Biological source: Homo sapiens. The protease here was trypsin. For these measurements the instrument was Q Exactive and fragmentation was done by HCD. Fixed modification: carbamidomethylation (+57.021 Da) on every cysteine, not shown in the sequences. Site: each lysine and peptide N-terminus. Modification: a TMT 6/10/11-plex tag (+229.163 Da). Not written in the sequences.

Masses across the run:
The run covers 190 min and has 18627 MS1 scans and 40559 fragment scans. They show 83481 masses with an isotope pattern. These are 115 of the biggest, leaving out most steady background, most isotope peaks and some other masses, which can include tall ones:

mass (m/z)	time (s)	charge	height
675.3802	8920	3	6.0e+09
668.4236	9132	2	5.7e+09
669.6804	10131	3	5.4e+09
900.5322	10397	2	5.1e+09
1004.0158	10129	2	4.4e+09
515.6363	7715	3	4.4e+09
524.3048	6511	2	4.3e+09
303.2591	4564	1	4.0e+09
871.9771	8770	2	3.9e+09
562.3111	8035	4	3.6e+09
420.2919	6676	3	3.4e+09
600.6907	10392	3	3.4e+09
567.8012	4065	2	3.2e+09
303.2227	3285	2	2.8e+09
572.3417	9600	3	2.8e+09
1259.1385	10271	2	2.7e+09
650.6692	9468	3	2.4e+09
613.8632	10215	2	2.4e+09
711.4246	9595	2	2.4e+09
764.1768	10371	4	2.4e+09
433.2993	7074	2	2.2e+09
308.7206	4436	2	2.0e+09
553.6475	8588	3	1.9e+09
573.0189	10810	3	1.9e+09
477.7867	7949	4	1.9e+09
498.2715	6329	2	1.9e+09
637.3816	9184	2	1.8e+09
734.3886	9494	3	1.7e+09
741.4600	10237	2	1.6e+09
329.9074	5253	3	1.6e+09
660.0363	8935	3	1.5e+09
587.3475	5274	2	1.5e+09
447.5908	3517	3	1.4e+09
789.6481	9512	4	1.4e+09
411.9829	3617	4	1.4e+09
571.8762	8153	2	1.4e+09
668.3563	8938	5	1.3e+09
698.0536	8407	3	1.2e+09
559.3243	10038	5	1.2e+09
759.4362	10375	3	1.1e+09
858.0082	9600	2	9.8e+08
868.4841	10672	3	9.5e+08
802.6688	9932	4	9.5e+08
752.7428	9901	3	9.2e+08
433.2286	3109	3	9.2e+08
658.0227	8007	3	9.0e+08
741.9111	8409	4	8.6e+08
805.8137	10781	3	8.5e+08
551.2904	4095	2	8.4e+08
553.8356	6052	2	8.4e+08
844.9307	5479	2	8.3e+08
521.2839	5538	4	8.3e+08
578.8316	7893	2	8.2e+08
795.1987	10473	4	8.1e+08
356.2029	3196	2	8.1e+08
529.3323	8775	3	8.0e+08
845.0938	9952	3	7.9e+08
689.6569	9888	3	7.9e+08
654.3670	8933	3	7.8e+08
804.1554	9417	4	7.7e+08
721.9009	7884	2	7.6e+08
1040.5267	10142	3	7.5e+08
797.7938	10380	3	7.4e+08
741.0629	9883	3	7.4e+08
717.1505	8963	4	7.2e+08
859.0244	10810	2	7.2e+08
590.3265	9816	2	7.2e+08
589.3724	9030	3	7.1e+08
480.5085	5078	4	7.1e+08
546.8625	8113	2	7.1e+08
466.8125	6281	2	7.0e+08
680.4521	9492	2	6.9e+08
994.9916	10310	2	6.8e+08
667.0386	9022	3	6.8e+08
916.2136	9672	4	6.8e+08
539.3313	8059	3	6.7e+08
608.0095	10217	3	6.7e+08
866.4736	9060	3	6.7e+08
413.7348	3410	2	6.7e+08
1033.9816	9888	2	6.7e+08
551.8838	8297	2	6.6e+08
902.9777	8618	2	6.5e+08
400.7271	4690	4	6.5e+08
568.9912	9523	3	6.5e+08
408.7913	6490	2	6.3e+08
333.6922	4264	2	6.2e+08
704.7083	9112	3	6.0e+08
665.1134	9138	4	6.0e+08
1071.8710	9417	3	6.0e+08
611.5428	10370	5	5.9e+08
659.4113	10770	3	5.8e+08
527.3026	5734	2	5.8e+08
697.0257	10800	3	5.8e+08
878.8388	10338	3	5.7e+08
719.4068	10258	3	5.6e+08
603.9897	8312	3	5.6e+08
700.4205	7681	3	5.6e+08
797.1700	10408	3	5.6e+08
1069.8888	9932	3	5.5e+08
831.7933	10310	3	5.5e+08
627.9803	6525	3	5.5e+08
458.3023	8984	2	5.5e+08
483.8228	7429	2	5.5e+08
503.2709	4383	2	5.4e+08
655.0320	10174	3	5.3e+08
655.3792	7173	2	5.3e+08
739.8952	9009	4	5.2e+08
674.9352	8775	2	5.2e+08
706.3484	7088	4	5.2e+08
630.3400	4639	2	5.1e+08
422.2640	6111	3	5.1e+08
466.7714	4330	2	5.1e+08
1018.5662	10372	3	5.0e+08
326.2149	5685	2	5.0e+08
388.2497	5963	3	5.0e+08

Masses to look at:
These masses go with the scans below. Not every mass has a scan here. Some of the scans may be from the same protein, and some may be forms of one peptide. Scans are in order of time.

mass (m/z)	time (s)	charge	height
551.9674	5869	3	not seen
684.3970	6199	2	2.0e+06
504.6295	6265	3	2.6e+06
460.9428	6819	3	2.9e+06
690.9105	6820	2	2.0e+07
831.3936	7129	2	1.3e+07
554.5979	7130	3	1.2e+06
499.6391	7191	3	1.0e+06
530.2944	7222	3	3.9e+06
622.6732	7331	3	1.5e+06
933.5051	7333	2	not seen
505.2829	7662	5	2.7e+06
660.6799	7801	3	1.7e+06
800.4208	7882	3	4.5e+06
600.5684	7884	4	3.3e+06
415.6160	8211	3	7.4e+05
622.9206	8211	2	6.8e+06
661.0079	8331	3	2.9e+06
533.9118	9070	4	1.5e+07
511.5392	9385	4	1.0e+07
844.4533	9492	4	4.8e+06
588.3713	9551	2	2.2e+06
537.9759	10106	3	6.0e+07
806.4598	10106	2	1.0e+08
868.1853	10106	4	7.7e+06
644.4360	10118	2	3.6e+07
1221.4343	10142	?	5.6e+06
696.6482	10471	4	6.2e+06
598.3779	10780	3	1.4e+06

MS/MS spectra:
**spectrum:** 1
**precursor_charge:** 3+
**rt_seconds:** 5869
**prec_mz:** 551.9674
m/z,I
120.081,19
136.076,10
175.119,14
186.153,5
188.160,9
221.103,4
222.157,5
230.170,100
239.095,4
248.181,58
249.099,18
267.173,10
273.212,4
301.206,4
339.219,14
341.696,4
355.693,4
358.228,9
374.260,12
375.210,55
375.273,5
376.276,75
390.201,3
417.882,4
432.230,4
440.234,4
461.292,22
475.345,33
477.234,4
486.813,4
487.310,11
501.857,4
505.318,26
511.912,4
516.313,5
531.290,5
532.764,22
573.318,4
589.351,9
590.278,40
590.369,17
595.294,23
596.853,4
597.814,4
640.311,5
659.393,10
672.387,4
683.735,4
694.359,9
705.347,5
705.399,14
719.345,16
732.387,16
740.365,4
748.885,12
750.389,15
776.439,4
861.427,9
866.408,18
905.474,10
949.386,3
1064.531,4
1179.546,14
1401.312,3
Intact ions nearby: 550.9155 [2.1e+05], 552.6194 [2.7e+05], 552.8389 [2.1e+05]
Fragment matches:
376.276  y1
475.345  y2
590.369  y3
705.399  y4
776.439  y5
905.474  y6
267.173  b2^2
375.210  b4^2
532.764  b7^2
1179.546  b8
590.278  b8^2
516.313  b2-17
732.387  b4-17
861.427  b5-17
120.081  imm F
230.170  cleaved tag
Sequence: FRTDEADDVK (near certain, 99%)

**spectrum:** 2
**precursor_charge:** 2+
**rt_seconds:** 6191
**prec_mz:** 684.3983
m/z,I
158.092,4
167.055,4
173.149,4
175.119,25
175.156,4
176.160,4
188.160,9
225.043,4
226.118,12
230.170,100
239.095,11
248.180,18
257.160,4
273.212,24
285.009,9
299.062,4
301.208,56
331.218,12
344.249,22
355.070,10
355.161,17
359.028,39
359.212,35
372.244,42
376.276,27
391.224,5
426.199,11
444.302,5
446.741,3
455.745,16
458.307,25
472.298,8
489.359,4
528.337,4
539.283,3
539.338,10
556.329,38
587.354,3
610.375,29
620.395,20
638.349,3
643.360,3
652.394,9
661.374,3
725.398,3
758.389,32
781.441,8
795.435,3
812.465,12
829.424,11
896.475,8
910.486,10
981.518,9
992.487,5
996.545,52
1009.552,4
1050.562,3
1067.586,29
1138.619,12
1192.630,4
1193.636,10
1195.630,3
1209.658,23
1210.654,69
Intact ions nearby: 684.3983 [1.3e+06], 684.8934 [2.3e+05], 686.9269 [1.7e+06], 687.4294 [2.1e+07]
Fragment matches:
175.119  y1
458.307  y4
587.354  y5
812.465  y7
996.545  y9
1067.586  y10
301.208  b1
372.244  b2
556.329  b4
781.441  b6
910.486  b7
981.518  b8
158.092  y1-17
257.160  y2-17
795.435  y7-17
1050.562  y10-17
273.212  a1
344.249  a2
528.337  a4
355.161  internal PQE
426.199  internal PQEA
539.283  internal PQEAL
638.349  internal PQEALV
230.170  cleaved tag
Sequence: AAPSPQEALVR (near certain, 99%)

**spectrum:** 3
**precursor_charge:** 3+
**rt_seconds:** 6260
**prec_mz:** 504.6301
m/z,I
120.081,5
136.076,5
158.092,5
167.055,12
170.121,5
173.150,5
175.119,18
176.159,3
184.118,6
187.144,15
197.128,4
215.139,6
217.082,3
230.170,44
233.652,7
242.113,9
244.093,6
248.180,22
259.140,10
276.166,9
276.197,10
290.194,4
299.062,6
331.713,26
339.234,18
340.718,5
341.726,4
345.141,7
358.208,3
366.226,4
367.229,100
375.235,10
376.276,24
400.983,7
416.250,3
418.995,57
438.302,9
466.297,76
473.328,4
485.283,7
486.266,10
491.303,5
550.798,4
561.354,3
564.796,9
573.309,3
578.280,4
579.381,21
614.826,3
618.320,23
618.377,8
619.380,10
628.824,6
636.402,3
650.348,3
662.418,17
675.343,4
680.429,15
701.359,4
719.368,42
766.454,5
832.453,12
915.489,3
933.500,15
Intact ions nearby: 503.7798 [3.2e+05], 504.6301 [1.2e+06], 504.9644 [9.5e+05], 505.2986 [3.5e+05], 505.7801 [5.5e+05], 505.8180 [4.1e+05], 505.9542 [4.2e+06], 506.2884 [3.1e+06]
Fragment matches:
175.119  y1
276.166  y2
375.235  y3
618.320  y5
719.368  y6
832.453  y7
933.500  y8
367.229  b1
184.118  b1^2
466.297  b2
233.652  b2^2
579.381  b3
290.194  b3^2
680.429  b4
340.718  b4^2
158.092  y1-17
259.140  y2-17
358.208  y3-17
485.283  y4-18
486.266  y4-17
701.359  y6-18
915.489  y8-18
662.418  b4-18
331.713  b4-18^2
339.234  a1
438.302  a2
187.144  internal LT-28
197.128  internal LT-18
215.139  internal LT
217.082  internal TD
244.093  internal DQ
345.141  internal TDQ
230.170  cleaved tag
Sequence: HVLTLTDQVTR (near certain, 99%)

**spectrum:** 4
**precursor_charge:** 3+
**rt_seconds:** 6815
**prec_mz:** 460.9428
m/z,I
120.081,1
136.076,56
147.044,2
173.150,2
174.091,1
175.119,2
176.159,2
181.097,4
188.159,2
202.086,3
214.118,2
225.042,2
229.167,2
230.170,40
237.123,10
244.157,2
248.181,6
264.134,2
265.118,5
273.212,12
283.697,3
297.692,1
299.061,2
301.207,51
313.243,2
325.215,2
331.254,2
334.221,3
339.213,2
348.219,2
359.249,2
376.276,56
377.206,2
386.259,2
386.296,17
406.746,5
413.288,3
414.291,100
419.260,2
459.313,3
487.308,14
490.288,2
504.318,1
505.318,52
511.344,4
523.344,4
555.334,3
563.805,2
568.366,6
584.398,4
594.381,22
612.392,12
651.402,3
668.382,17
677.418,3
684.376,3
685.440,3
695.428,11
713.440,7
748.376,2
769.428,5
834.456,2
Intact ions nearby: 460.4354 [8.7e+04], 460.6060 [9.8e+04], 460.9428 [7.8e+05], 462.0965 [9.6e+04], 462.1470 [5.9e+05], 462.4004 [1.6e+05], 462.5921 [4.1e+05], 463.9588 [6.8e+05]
Fragment matches:
376.276  y1
505.318  y2
668.382  y3
769.428  y4
301.207  b1
414.291  b2
511.344  b3
612.392  b4
713.440  b5
359.249  y1-17
487.308  y2-18
244.157  y2-18^2
594.381  b4-18
695.428  b5-18
273.212  a1
386.296  a2
584.398  a4
685.440  a5
237.123  internal TY-28
265.118  internal TY
136.076  imm Y
230.170  cleaved tag
Sequence: ALPTTYEK (near certain, 99%)

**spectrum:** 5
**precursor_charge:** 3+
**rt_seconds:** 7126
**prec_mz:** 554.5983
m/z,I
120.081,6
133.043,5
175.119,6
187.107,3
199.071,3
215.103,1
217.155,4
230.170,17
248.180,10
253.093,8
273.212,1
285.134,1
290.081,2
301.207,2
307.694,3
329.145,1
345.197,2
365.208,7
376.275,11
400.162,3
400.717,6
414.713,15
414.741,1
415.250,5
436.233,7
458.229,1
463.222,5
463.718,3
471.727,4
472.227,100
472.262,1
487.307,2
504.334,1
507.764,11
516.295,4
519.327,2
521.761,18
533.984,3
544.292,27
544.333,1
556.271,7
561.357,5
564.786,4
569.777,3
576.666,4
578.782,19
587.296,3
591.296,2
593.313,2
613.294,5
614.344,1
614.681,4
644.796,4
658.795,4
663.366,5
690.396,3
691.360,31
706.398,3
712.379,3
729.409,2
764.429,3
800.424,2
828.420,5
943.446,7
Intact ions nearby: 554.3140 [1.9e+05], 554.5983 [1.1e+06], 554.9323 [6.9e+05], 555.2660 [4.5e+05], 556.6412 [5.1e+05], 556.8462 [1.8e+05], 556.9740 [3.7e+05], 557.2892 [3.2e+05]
Fragment matches:
217.155  y2
301.207  b1
415.250  b2
544.292  b3
691.360  b4
828.420  b5
414.713  b5^2
943.446  b6
472.227  b6^2
521.761  b7^2
578.782  b8^2
658.795  b9^2
463.222  b6-18^2
463.718  b6-17^2
569.777  b8-18^2
273.212  a1
516.295  a3
663.366  a4
800.424  a5
187.107  internal DV-28
215.103  internal DV
253.093  internal HD
285.134  internal FH
290.081  internal CE
329.145  internal DVN
400.162  internal FHD
120.081  imm F
133.043  imm C(cam)
230.170  cleaved tag
Sequence: ANEFHDVNCEVV (near certain, 99%)

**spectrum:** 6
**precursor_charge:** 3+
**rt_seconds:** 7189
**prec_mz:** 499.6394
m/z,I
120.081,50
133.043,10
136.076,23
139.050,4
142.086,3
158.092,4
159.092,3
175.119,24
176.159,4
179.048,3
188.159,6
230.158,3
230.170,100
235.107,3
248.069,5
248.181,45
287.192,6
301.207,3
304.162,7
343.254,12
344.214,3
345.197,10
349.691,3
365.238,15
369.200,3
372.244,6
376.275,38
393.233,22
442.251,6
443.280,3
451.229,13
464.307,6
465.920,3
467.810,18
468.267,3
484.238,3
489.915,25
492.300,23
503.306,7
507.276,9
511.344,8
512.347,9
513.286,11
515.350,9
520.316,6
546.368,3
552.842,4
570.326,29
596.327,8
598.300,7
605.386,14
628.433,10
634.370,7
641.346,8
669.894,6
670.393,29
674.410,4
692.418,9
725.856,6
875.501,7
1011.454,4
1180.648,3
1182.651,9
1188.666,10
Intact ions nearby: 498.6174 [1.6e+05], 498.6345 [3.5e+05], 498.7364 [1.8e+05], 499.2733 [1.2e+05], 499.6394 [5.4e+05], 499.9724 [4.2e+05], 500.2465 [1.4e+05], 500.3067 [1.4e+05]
Fragment matches:
376.275  y1
503.306  y6^2
552.842  y7^2
393.233  b1
492.300  b2
605.386  b3
692.418  b4
515.350  y2-17
628.433  y3-17
875.501  y5-17
674.410  b4-18
365.238  a1
464.307  a2
133.043  imm C(cam)
136.076  imm Y
230.170  cleaved tag
Sequence: YVLSCLRK (near certain, 99%)

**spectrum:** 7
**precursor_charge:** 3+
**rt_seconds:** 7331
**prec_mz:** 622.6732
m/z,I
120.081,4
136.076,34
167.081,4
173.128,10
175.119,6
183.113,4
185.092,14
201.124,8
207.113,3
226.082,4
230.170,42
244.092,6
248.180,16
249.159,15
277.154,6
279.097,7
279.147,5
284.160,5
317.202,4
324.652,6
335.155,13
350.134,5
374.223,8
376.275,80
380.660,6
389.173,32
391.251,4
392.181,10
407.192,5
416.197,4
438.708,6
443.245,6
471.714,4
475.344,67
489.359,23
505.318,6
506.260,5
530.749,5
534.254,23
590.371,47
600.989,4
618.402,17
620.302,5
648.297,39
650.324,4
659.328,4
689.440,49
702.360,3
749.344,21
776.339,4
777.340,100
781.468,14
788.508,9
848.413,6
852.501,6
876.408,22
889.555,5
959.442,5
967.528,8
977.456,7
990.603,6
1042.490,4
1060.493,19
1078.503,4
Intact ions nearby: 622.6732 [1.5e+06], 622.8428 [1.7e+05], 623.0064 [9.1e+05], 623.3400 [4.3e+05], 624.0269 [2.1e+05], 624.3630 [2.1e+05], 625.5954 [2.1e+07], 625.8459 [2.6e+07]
Fragment matches:
376.275  y1
475.344  y2
590.371  y3
689.440  y4
788.508  y5
889.555  y6
990.603  y7
317.202  b1
374.223  b2
534.254  b3
648.297  b4
777.340  b5
876.408  b6
977.456  b7
1078.503  b8
959.442  b7-18
1060.493  b8-18
506.260  a3
620.302  a4
749.344  a5
848.413  a6
173.128  internal VT-28
183.113  internal VT-18
201.124  internal VT
226.082  internal NE-18
244.092  internal NE
230.170  cleaved tag
Sequence: SGCNEVTTVVDVK (near certain, 99%)

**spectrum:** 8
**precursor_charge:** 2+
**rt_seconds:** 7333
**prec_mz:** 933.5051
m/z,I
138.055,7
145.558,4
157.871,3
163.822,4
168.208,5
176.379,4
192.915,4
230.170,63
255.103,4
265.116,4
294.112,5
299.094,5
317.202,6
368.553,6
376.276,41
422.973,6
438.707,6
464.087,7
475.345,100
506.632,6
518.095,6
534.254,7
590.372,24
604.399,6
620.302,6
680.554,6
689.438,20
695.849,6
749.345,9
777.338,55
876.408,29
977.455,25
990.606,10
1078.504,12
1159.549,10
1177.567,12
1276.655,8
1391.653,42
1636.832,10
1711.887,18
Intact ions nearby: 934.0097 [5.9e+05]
Same neutral mass as scan 7, at another charge and at about the same time. Recurring here: scan 7's b6, b7, b8, y1, y2, y3, y4 and y7.
Fragment matches:
376.276  y1
475.345  y2
590.372  y3
689.438  y4
990.606  y7
317.202  b1
534.254  b3
777.338  b5
876.408  b6
977.455  b7
1078.504  b8
1177.567  b9
749.345  a5
230.170  cleaved tag
Sequence: SGCNEVTTVVDVK (near certain, 99%)

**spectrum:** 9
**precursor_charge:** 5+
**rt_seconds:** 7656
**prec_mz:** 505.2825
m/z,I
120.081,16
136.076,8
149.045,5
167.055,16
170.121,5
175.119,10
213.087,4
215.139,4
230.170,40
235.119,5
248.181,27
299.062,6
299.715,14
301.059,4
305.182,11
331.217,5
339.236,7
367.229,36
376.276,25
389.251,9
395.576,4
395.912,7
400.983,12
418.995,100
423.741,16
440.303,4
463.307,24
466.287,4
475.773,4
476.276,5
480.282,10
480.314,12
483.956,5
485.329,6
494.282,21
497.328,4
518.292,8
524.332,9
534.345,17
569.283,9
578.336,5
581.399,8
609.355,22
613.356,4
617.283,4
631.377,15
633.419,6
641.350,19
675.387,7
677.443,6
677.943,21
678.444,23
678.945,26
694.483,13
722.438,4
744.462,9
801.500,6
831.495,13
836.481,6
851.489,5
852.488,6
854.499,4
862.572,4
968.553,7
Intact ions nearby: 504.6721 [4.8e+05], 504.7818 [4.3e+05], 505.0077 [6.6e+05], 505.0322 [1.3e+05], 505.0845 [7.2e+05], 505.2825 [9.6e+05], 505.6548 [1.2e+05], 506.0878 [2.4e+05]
Fragment matches:
376.276  y1
367.229  b1
480.314  b2
609.355  b3
305.182  b3^2
722.438  b4
836.481  b5
339.236  a1
120.081  imm F
230.170  cleaved tag
Sequence: HLEINPDHSFIDTLRQK isolated at M+1 (long shot, 30%); or HLEINPDHSFIDTLRQ[Deamidated]K (long shot, 15%)

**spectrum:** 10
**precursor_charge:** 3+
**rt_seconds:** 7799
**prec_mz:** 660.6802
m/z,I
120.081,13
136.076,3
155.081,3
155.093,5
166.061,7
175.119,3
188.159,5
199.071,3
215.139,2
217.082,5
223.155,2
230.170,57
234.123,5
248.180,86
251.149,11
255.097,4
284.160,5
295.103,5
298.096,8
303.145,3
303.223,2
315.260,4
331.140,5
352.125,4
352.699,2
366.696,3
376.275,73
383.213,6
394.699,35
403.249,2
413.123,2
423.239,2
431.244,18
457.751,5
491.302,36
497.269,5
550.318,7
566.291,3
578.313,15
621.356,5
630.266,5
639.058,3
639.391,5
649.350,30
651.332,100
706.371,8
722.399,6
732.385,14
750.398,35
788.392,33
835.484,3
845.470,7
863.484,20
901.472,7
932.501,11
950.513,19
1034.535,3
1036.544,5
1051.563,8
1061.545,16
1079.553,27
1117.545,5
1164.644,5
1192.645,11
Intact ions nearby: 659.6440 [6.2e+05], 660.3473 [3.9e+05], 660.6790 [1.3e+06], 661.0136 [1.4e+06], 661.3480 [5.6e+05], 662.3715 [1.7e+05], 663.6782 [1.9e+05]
Fragment matches:
376.275  y1
491.302  y2
651.332  y3
788.392  y4
394.699  y4^2
901.472  y5
1117.545  y7
750.398  b5
863.484  b6
950.513  b7
1079.553  b8
1192.645  b9
732.385  b5-18
845.470  b6-18
932.501  b7-18
1061.545  b8-18
722.399  a5
835.484  a6
1051.563  a8
1164.644  a9
199.071  internal SE-18
217.082  internal SE
223.155  internal LH-28
251.149  internal LH
298.096  internal HC
413.123  internal HCD
120.081  imm F
230.170  cleaved tag
Sequence: GTFSQLSELHCDK (near certain, 99%)

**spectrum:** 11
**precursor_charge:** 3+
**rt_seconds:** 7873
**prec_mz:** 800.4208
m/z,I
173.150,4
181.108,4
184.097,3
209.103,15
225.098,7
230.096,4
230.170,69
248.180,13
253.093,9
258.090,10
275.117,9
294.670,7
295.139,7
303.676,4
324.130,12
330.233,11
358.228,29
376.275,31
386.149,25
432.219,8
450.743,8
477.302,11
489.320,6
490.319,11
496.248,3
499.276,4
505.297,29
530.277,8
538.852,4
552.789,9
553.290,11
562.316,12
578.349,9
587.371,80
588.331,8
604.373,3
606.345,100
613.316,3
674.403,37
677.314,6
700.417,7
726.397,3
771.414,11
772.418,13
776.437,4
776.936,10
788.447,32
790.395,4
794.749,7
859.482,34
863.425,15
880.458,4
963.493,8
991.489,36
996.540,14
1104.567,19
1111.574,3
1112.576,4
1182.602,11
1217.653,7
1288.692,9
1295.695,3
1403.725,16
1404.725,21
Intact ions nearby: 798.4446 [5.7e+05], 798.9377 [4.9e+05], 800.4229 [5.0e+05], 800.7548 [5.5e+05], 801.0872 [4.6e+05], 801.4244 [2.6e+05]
Fragment matches:
376.275  y1
490.319  y2
587.371  y3
674.403  y4
788.447  y5
859.482  y6
996.540  y7
1111.574  y8
1182.602  y9
1295.695  y10
358.228  b1
505.297  b2
606.345  b3
863.425  b5
991.489  b6
1104.567  b7
1217.653  b8
1288.692  b9
1403.725  b10
771.414  y5-17
588.331  b3-18
330.233  a1
477.302  a2
578.349  a3
963.493  a6
794.749  prec-17^3
181.108  internal HA-28
209.103  internal HA
225.098  internal DH-28
230.096  internal PC-28
253.093  internal DH
258.090  internal PC
324.130  internal ADH
386.149  internal PCQ
230.170  cleaved tag
1112.576  y8 M+1
1404.725  b10 M+1
Sequence: QFTPCQLLADHANSPNK (near certain, 99%)

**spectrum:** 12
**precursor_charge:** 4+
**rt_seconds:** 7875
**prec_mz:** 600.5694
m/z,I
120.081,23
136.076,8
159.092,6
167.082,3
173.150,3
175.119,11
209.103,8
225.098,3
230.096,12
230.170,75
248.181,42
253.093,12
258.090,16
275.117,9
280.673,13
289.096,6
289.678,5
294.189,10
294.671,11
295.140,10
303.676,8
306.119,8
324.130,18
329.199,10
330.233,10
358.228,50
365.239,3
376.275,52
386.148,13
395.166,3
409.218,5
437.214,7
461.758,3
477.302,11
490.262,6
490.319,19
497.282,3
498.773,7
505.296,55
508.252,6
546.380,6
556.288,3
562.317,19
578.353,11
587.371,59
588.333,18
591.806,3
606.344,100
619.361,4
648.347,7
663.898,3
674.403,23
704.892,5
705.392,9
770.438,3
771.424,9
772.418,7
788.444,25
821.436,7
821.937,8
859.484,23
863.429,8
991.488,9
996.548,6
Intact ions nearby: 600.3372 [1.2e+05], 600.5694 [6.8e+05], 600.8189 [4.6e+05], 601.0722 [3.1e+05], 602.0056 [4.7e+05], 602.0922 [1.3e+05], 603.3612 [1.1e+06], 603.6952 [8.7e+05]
The same neutral mass as scan 11, at another charge and at about the same time. Shared peaks include scan 11's b6, y1, y2, y3, y4, y5, y6 and y7.
Fragment matches:
376.275  y1
490.319  y2
587.371  y3
294.189  y3^2
674.403  y4
788.444  y5
859.484  y6
996.548  y7
498.773  y7^2
556.288  y8^2
591.806  y9^2
648.347  y10^2
704.892  y11^2
358.228  b1
505.296  b2
606.344  b3
863.429  b5
991.488  b6
770.438  y5-18
771.424  y5-17
490.262  y7-17^2
588.333  b3-18
330.233  a1
477.302  a2
578.353  a3
209.103  internal HA
225.098  internal DH-28
230.096  internal PC-28
253.093  internal DH
258.090  internal PC
289.096  internal CQ
324.130  internal ADH
386.148  internal PCQ
395.166  internal ADHA
437.214  internal LADH
120.081  imm F
230.170  cleaved tag
705.392  y11^2 M+1
Sequence: QFTPCQLLADHANSPNK (near certain, 99%)

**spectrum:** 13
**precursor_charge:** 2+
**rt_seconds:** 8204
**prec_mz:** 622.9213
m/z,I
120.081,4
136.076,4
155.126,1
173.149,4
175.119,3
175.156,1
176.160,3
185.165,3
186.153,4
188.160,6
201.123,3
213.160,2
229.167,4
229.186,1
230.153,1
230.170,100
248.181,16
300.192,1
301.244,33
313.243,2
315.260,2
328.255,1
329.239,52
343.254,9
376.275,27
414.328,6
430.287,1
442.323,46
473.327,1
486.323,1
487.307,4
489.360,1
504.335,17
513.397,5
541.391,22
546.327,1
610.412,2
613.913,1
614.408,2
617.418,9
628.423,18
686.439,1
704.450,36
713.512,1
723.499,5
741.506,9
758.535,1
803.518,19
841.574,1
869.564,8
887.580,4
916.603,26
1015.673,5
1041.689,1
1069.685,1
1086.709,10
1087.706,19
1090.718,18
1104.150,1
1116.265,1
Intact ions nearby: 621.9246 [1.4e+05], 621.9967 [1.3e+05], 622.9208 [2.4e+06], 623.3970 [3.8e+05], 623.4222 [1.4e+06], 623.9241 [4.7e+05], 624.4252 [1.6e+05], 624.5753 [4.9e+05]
Fragment matches:
376.275  y1
504.335  y2
617.418  y3
704.450  y4
803.518  y5
916.603  y6
329.239  b1
442.323  b2
541.391  b3
628.423  b4
741.506  b5
869.564  b6
486.323  y2-18
487.307  y2-17
686.439  y4-18
610.412  b4-18
723.499  b5-18
301.244  a1
414.328  a2
513.397  a3
713.512  a5
841.574  a6
613.913  prec-18^2
614.408  prec-17^2
185.165  internal LV-28
201.123  internal SL
213.160  internal LV
300.192  internal LVS
230.170  cleaved tag
Sequence: VLVSLQK (near certain, 99%)

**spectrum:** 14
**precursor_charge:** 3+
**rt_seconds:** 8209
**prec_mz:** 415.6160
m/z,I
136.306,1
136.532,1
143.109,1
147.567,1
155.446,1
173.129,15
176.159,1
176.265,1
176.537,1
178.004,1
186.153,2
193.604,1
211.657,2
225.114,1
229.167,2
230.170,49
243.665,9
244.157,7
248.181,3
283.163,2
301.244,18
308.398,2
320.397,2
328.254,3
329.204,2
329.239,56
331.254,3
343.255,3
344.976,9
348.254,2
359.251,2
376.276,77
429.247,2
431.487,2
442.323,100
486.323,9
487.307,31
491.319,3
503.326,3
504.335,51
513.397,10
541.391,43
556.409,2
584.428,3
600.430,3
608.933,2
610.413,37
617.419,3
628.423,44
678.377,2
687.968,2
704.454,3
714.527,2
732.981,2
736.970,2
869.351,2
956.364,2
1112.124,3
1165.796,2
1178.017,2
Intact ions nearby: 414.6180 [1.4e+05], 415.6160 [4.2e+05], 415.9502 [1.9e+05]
The same neutral mass as scan 13, in a different charge state and at about the same time. Recurring here: that scan's b1, b2, b3, b4, y1, y2, y3 and y4.
Fragment matches:
376.276  y1
504.335  y2
617.419  y3
704.454  y4
329.239  b1
442.323  b2
541.391  b3
628.423  b4
359.251  y1-17
486.323  y2-18
487.307  y2-17
244.157  y2-17^2
610.413  b4-18
301.244  a1
513.397  a3
600.430  a4
230.170  cleaved tag
Sequence: VLVSLQK (near certain, 99%)

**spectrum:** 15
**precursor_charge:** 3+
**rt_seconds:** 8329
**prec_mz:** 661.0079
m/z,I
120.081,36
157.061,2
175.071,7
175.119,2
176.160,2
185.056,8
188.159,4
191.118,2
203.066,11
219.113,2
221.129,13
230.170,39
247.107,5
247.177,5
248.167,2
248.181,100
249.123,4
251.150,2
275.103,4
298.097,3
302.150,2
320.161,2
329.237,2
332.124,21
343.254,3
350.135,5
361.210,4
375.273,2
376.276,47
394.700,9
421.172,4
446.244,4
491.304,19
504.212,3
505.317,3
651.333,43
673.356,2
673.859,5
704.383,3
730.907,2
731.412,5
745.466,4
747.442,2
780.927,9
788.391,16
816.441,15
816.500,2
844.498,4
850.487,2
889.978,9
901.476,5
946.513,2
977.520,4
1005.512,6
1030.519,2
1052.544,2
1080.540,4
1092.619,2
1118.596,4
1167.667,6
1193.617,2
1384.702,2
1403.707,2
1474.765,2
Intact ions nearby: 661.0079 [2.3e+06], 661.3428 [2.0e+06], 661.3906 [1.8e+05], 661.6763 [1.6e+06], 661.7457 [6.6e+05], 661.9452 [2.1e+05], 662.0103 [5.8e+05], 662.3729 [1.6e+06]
Compared with scan 10, this peptide measures about 0.98 Da heavier. The peaks in common include that scan's y1, y2, y3, y4, y4^2 and y5. Moved by the same mass: scan 10's b8 to 1080.540, b9 to 1193.617.
Fragment matches:
376.276  y1
491.304  y2
651.333  y3
788.391  y4
394.700  y4^2
901.476  y5
1030.519  y6
1080.540  b8
1193.617  b9
1052.544  a8
120.081  imm F
230.170  cleaved tag
Sequence: GTFSQ[Deamidated]LSELHCDK (very likely, 90%)

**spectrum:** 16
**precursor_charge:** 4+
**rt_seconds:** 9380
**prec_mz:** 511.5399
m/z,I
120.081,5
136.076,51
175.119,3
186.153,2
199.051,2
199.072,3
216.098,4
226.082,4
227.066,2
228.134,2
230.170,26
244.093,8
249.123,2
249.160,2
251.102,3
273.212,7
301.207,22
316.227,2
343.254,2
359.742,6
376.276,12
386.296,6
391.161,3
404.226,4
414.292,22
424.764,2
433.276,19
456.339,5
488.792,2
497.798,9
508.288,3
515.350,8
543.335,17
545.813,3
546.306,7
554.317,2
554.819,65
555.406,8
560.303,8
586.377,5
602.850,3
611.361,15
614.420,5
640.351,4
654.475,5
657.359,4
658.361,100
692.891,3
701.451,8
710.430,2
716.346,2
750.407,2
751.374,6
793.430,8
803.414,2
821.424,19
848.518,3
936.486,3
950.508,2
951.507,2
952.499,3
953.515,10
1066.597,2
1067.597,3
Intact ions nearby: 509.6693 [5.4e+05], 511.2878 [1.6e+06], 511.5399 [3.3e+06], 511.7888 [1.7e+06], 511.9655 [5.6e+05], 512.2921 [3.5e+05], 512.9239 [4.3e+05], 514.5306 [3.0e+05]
Fragment matches:
376.276  y1
316.227  y3^2
359.742  y4^2
433.276  y5^2
497.798  y6^2
554.819  y7^2
611.361  y8^2
692.891  y9^2
750.407  y10^2
301.207  b1
414.292  b2
543.335  b3
658.361  b4
821.424  b5
515.350  y2-17
614.420  y3-17
701.451  y4-17
848.518  y5-17
424.764  y5-17^2
488.792  y6-18^2
545.813  y7-18^2
546.306  y7-17^2
602.850  y8-17^2
640.351  b4-18
803.414  b5-18
273.212  a1
386.296  a2
793.430  a5
216.098  internal NE-28
226.082  internal NE-18
228.134  internal IN
244.093  internal NE
391.161  internal NEF
120.081  imm F
136.076  imm Y
230.170  cleaved tag
Sequence: AIEDYINEFSVRK isolated at M+1 (near certain, 99%)

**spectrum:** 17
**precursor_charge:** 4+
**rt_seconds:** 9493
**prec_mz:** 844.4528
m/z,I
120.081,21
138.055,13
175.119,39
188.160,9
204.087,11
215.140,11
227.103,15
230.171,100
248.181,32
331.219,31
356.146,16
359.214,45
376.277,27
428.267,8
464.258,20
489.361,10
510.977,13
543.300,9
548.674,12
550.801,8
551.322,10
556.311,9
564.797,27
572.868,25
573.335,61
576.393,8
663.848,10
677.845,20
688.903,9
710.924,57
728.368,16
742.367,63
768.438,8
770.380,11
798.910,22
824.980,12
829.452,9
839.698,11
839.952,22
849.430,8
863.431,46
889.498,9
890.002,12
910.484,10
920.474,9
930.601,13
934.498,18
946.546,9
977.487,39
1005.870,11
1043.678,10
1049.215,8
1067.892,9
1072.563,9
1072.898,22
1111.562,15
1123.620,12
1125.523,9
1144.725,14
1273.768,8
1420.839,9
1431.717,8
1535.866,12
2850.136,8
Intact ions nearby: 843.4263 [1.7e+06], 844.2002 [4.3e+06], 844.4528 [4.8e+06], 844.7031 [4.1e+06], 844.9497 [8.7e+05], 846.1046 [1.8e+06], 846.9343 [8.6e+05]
Fragment matches:
175.119  y1
573.335  y5
930.601  y6
1043.678  y7
1144.725  y8
572.868  y8^2
1273.768  y9
1420.839  y10
710.924  y10^2
1535.866  y11
768.438  y11^2
824.980  y12^2
889.498  y13^2
1123.620  y17^2
1005.870  y24^3
359.214  b1
543.300  b3
464.258  b6^2
564.797  b8^2
677.845  b10^2
742.367  b11^2
798.910  b12^2
863.431  b13^2
977.487  b15^2
934.498  b20^3
556.311  y5-17
910.484  b6-17
1111.562  b8-17
331.219  a1
428.267  a2
839.698  prec-18^4
839.952  prec-17^4
215.140  internal TL
227.103  internal PE
356.146  internal PEE
120.081  imm F
230.171  cleaved tag
890.002  y13^2 M+1
Sequence: EPSLRDSNPEEIEIDFETLKPSTLR isolated at M+1 (near certain, 99%)

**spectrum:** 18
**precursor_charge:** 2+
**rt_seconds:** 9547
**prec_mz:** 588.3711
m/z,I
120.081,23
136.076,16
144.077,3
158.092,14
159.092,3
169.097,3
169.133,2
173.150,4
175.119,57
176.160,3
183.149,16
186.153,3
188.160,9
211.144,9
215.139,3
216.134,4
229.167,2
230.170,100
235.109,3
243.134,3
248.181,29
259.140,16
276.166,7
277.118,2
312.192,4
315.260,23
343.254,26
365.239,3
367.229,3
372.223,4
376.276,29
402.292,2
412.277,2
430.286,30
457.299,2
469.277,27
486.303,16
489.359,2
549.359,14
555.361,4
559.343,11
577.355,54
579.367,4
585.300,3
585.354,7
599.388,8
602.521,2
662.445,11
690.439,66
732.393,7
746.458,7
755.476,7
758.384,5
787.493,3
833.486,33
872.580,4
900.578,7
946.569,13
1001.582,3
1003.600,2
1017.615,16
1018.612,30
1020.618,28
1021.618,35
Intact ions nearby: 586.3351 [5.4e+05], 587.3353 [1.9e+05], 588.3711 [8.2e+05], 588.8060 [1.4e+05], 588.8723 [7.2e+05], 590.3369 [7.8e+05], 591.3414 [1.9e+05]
Fragment matches:
175.119  y1
276.166  y2
486.303  y4
599.388  y5
746.458  y6
833.486  y7
343.254  b1
430.286  b2
577.355  b3
690.439  b4
787.493  b5
900.578  b6
158.092  y1-17
259.140  y2-17
372.223  y3-17
469.277  y4-17
412.277  b2-18
559.343  b3-18
315.260  a1
402.292  a2
549.359  a3
662.445  a4
872.580  a6
579.367  prec-18^2
183.149  internal LP-28
211.144  internal LP
215.139  internal LT
235.109  internal SF
312.192  internal PLT
120.081  imm F
230.170  cleaved tag
Sequence: ISFLPLTR (near certain, 99%)

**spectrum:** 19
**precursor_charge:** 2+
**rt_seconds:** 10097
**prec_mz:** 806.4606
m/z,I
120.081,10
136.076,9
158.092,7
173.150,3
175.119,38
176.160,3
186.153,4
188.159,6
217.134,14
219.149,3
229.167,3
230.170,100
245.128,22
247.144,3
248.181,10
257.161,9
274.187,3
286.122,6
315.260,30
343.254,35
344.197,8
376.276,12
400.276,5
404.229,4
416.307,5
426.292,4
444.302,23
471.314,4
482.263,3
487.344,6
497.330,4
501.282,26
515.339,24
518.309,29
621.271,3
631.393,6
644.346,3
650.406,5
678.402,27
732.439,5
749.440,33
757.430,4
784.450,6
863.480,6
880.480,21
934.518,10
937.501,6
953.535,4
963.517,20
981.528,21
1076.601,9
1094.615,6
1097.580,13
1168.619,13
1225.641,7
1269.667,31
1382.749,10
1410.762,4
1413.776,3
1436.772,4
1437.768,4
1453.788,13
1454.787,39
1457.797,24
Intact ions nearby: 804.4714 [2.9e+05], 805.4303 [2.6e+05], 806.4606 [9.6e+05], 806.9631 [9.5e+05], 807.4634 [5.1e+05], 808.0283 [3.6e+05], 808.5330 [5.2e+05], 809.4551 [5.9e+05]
Fragment matches:
175.119  y1
274.187  y2
518.309  y4
631.393  y5
732.439  y6
863.480  y7
934.518  y8
1097.580  y9
1168.619  y10
1269.667  y11
343.254  b1
444.302  b2
515.339  b3
678.402  b4
749.440  b5
880.480  b6
981.528  b7
1094.615  b8
158.092  y1-17
257.161  y2-17
404.229  y3-17
501.282  y4-17
426.292  b2-18
497.330  b3-18
963.517  b7-18
1076.601  b8-18
315.260  a1
416.307  a2
487.344  a3
650.406  a4
953.535  a7
217.134  internal PF-28
219.149  internal FV-28
245.128  internal PF
247.144  internal FV
344.197  internal PFV
120.081  imm F
136.076  imm Y
230.170  cleaved tag
Sequence: LTAYAMTIPFVR (near certain, 99%)

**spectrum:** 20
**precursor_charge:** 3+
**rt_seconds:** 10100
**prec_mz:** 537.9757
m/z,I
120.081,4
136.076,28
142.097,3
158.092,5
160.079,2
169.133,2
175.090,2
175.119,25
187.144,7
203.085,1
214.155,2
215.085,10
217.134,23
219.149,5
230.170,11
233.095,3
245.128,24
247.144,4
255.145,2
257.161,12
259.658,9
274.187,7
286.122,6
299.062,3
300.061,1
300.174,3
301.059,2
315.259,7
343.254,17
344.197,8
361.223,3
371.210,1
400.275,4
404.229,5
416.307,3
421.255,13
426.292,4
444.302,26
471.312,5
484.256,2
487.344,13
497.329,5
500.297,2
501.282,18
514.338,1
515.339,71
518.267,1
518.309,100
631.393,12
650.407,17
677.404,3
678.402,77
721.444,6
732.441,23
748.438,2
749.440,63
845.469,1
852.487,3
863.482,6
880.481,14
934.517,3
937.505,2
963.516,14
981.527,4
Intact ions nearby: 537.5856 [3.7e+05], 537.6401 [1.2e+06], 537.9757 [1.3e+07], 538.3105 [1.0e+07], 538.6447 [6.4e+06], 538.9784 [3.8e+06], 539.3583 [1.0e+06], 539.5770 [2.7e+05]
Same neutral mass as scan 19, in a different charge state and at about the same time. The peaks in common include that scan's b7, y1, y2, y4, y5, y6, y7 and y8.
Fragment matches:
175.119  y1
274.187  y2
421.255  y3
518.309  y4
259.658  y4^2
631.393  y5
732.441  y6
863.482  y7
934.517  y8
343.254  b1
444.302  b2
515.339  b3
678.402  b4
749.440  b5
880.481  b6
981.527  b7
158.092  y1-17
257.161  y2-17
404.229  y3-17
500.297  y4-18
501.282  y4-17
845.469  y7-18
426.292  b2-18
497.329  b3-18
963.516  b7-18
315.259  a1
416.307  a2
487.344  a3
650.407  a4
721.444  a5
852.487  a6
175.090  internal AM-28
203.085  internal AM
215.085  internal MT-18
217.134  internal PF-28
219.149  internal FV-28
233.095  internal MT
245.128  internal PF
247.144  internal FV
344.197  internal PFV
120.081  imm F
136.076  imm Y
230.170  cleaved tag
Sequence: LTAYAMTIPFVR (near certain, 99%)

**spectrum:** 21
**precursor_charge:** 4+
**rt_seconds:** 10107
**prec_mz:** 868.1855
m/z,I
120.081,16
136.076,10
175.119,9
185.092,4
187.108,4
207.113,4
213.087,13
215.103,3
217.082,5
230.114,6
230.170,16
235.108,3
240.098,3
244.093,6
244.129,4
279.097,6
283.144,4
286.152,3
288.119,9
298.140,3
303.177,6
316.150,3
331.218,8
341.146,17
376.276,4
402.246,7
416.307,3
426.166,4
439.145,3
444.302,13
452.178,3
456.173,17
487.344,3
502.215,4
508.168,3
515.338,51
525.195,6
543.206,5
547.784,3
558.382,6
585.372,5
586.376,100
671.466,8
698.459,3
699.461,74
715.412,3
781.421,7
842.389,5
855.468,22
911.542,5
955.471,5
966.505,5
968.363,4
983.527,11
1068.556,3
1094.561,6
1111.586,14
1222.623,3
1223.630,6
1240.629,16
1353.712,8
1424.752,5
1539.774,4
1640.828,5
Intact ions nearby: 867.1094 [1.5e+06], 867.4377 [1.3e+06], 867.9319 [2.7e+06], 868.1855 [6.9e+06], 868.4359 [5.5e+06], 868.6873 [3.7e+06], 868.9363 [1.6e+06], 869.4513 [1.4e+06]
Fragment matches:
175.119  y1
303.177  y2
402.246  y3
715.412  y6
331.218  b1
444.302  b2
515.338  b3
586.376  b4
699.461  b5
911.542  b7
286.152  y2-17
855.468  y8-64
983.527  y9-64
1111.586  y10-64
1240.629  y11-64
1353.712  y12-64
1424.752  y13-64
1539.774  y14-64
1640.828  y15-64
416.307  a2
487.344  a3
558.382  a4
671.466  a5
185.092  internal PD-28
187.108  internal DV-28
207.113  internal SF-28
213.087  internal PD
215.103  internal DV
217.082  internal TD
235.108  internal SF
244.093  internal DQ
279.097  internal YD
288.119  internal TDA
298.140  internal DVT-18
316.150  internal DVT
341.146  internal PDQ
426.166  internal FYD
456.173  internal PDQD
543.206  internal PDQDS
120.081  imm F
136.076  imm Y
230.170  cleaved tag
Sequence: TLAALPDQDSFYDVTDALEQQGM[Oxidation]EALVQR (very likely, 85%)

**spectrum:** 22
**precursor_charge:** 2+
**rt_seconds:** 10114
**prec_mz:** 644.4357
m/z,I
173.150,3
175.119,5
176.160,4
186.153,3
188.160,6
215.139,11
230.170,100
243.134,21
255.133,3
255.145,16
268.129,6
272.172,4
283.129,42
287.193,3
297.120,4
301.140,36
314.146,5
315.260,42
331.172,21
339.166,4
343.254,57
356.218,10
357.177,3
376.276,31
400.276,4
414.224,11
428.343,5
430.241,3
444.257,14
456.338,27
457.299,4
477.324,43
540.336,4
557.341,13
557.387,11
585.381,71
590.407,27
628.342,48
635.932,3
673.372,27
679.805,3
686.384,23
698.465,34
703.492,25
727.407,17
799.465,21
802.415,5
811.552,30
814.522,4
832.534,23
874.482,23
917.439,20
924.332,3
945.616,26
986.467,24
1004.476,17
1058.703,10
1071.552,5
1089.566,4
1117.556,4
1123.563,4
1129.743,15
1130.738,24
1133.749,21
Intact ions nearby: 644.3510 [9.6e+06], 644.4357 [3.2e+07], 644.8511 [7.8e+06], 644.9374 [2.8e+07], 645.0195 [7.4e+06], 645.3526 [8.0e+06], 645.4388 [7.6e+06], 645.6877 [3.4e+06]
Fragment matches:
376.276  y1
477.324  y2
590.407  y3
703.492  y4
832.534  y5
945.616  y6
343.254  b1
456.338  b2
585.381  b3
698.465  b4
811.552  b5
814.522  y5-18
315.260  a1
428.343  a2
557.387  a3
215.139  internal LT
243.134  internal LE
356.218  internal LEL
230.170  cleaved tag
Sequence: LLELLTK (toss-up, 50%); or ILEIITK (toss-up, 50%)

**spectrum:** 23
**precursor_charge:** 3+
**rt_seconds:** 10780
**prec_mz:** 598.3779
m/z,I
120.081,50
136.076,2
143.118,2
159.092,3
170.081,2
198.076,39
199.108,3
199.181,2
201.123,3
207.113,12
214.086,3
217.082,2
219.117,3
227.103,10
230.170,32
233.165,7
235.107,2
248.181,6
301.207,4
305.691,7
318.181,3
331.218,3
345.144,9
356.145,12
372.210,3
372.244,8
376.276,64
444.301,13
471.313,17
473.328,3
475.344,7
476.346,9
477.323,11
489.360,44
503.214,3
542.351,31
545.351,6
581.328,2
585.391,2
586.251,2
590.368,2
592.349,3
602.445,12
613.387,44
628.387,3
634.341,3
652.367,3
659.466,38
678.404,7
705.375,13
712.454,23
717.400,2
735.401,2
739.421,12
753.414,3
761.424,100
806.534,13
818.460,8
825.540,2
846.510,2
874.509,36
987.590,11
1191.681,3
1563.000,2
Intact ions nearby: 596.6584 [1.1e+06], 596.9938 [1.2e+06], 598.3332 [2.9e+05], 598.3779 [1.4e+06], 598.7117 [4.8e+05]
Fragment matches:
376.276  y1
489.360  y2
602.445  y3
659.466  y4
806.534  y5
331.218  b1
444.301  b2
545.351  b3
761.424  b5
874.509  b6
987.590  b7
1191.681  b9
628.387  b4-18
846.510  a6
217.082  internal TD
318.181  internal LFG
120.081  imm F
230.170  cleaved tag
Sequence: TLTTDILFGLLK (near certain, 99%)

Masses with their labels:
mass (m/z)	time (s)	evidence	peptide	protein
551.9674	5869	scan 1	FRTDEADDVK	NEMF
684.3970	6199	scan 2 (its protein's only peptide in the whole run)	AAPSPQEALVR	CHMP4C (rests on one peptide)
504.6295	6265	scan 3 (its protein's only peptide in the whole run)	HVLTLTDQVTR	ITGB3 (rests on one peptide)
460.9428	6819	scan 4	ALPTTYEK	C9
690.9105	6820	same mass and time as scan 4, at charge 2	ALPTTYEK	C9
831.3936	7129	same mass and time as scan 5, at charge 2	ANEFHDVNCEVV	PRDX3
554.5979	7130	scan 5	ANEFHDVNCEVV	PRDX3
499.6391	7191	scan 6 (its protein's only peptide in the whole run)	YVLSCLRK	BRD2 (rests on one peptide)
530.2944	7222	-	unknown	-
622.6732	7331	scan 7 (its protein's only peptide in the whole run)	SGCNEVTTVVDVK	SFRP4 (rests on one peptide)
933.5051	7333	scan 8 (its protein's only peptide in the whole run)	SGCNEVTTVVDVK	SFRP4 (rests on one peptide)
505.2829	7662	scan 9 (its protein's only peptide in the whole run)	HLEINPDHSFIDTLRQK isolated at M+1 (only a guess)	HSP90AA4P, if the peptide is right (rests on one peptide)
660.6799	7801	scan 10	GTFSQLSELHCDK	HBD (or a close relative)
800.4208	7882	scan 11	QFTPCQLLADHANSPNK	HADHA
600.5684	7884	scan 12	QFTPCQLLADHANSPNK	HADHA
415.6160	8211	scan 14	VLVSLQK	NEMF
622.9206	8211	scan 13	VLVSLQK	NEMF
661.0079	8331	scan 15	GTFSQ[Deamidated]LSELHCDK	HBD (or a close relative)
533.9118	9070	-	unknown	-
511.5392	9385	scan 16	AIEDYINEFSVRK isolated at M+1	C9
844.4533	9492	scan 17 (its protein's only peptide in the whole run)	EPSLRDSNPEEIEIDFETLKPSTLR isolated at M+1	BRD2 (rests on one peptide)
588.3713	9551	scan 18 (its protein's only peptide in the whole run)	ISFLPLTR	KSR1 (rests on one peptide)
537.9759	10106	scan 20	LTAYAMTIPFVR	HADHA
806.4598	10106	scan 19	LTAYAMTIPFVR	HADHA
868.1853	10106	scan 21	TLAALPDQDSFYDVTDALEQQGM[Oxidation]EALVQR	FHOD1
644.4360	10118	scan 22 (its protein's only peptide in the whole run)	LLELLTK (I or L uncertain)	TTC39A (or a close relative) (rests on one peptide)
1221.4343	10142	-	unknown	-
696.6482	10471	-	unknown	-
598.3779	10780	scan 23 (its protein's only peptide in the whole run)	TLTTDILFGLLK	DHX40 (rests on one peptide)

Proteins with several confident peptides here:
- Scans 1, 13 and 14: 2 peptides of Ribosome quality control complex subunit NEMF (NEMF, O60524). These scans cover residues 137-146 and 225-231 of its 1076 residues.
- Scans 4 and 16: 2 peptides of Complement component C9 (C9, P02748). These scans cover residues 325-332 and 497-509 of its 559 residues.
- Scans 6 and 17: 2 peptides of Bromodomain-containing protein 2 (BRD2, P25440). These scans cover residues 673-697 and 702-709 of its 801 residues.
- Scans 11, 12, 19 and 20: 2 peptides of Trifunctional enzyme subunit alpha, mitochondrial (HADHA, P40939). These scans cover residues 268-279 and 743-759 of its 763 residues.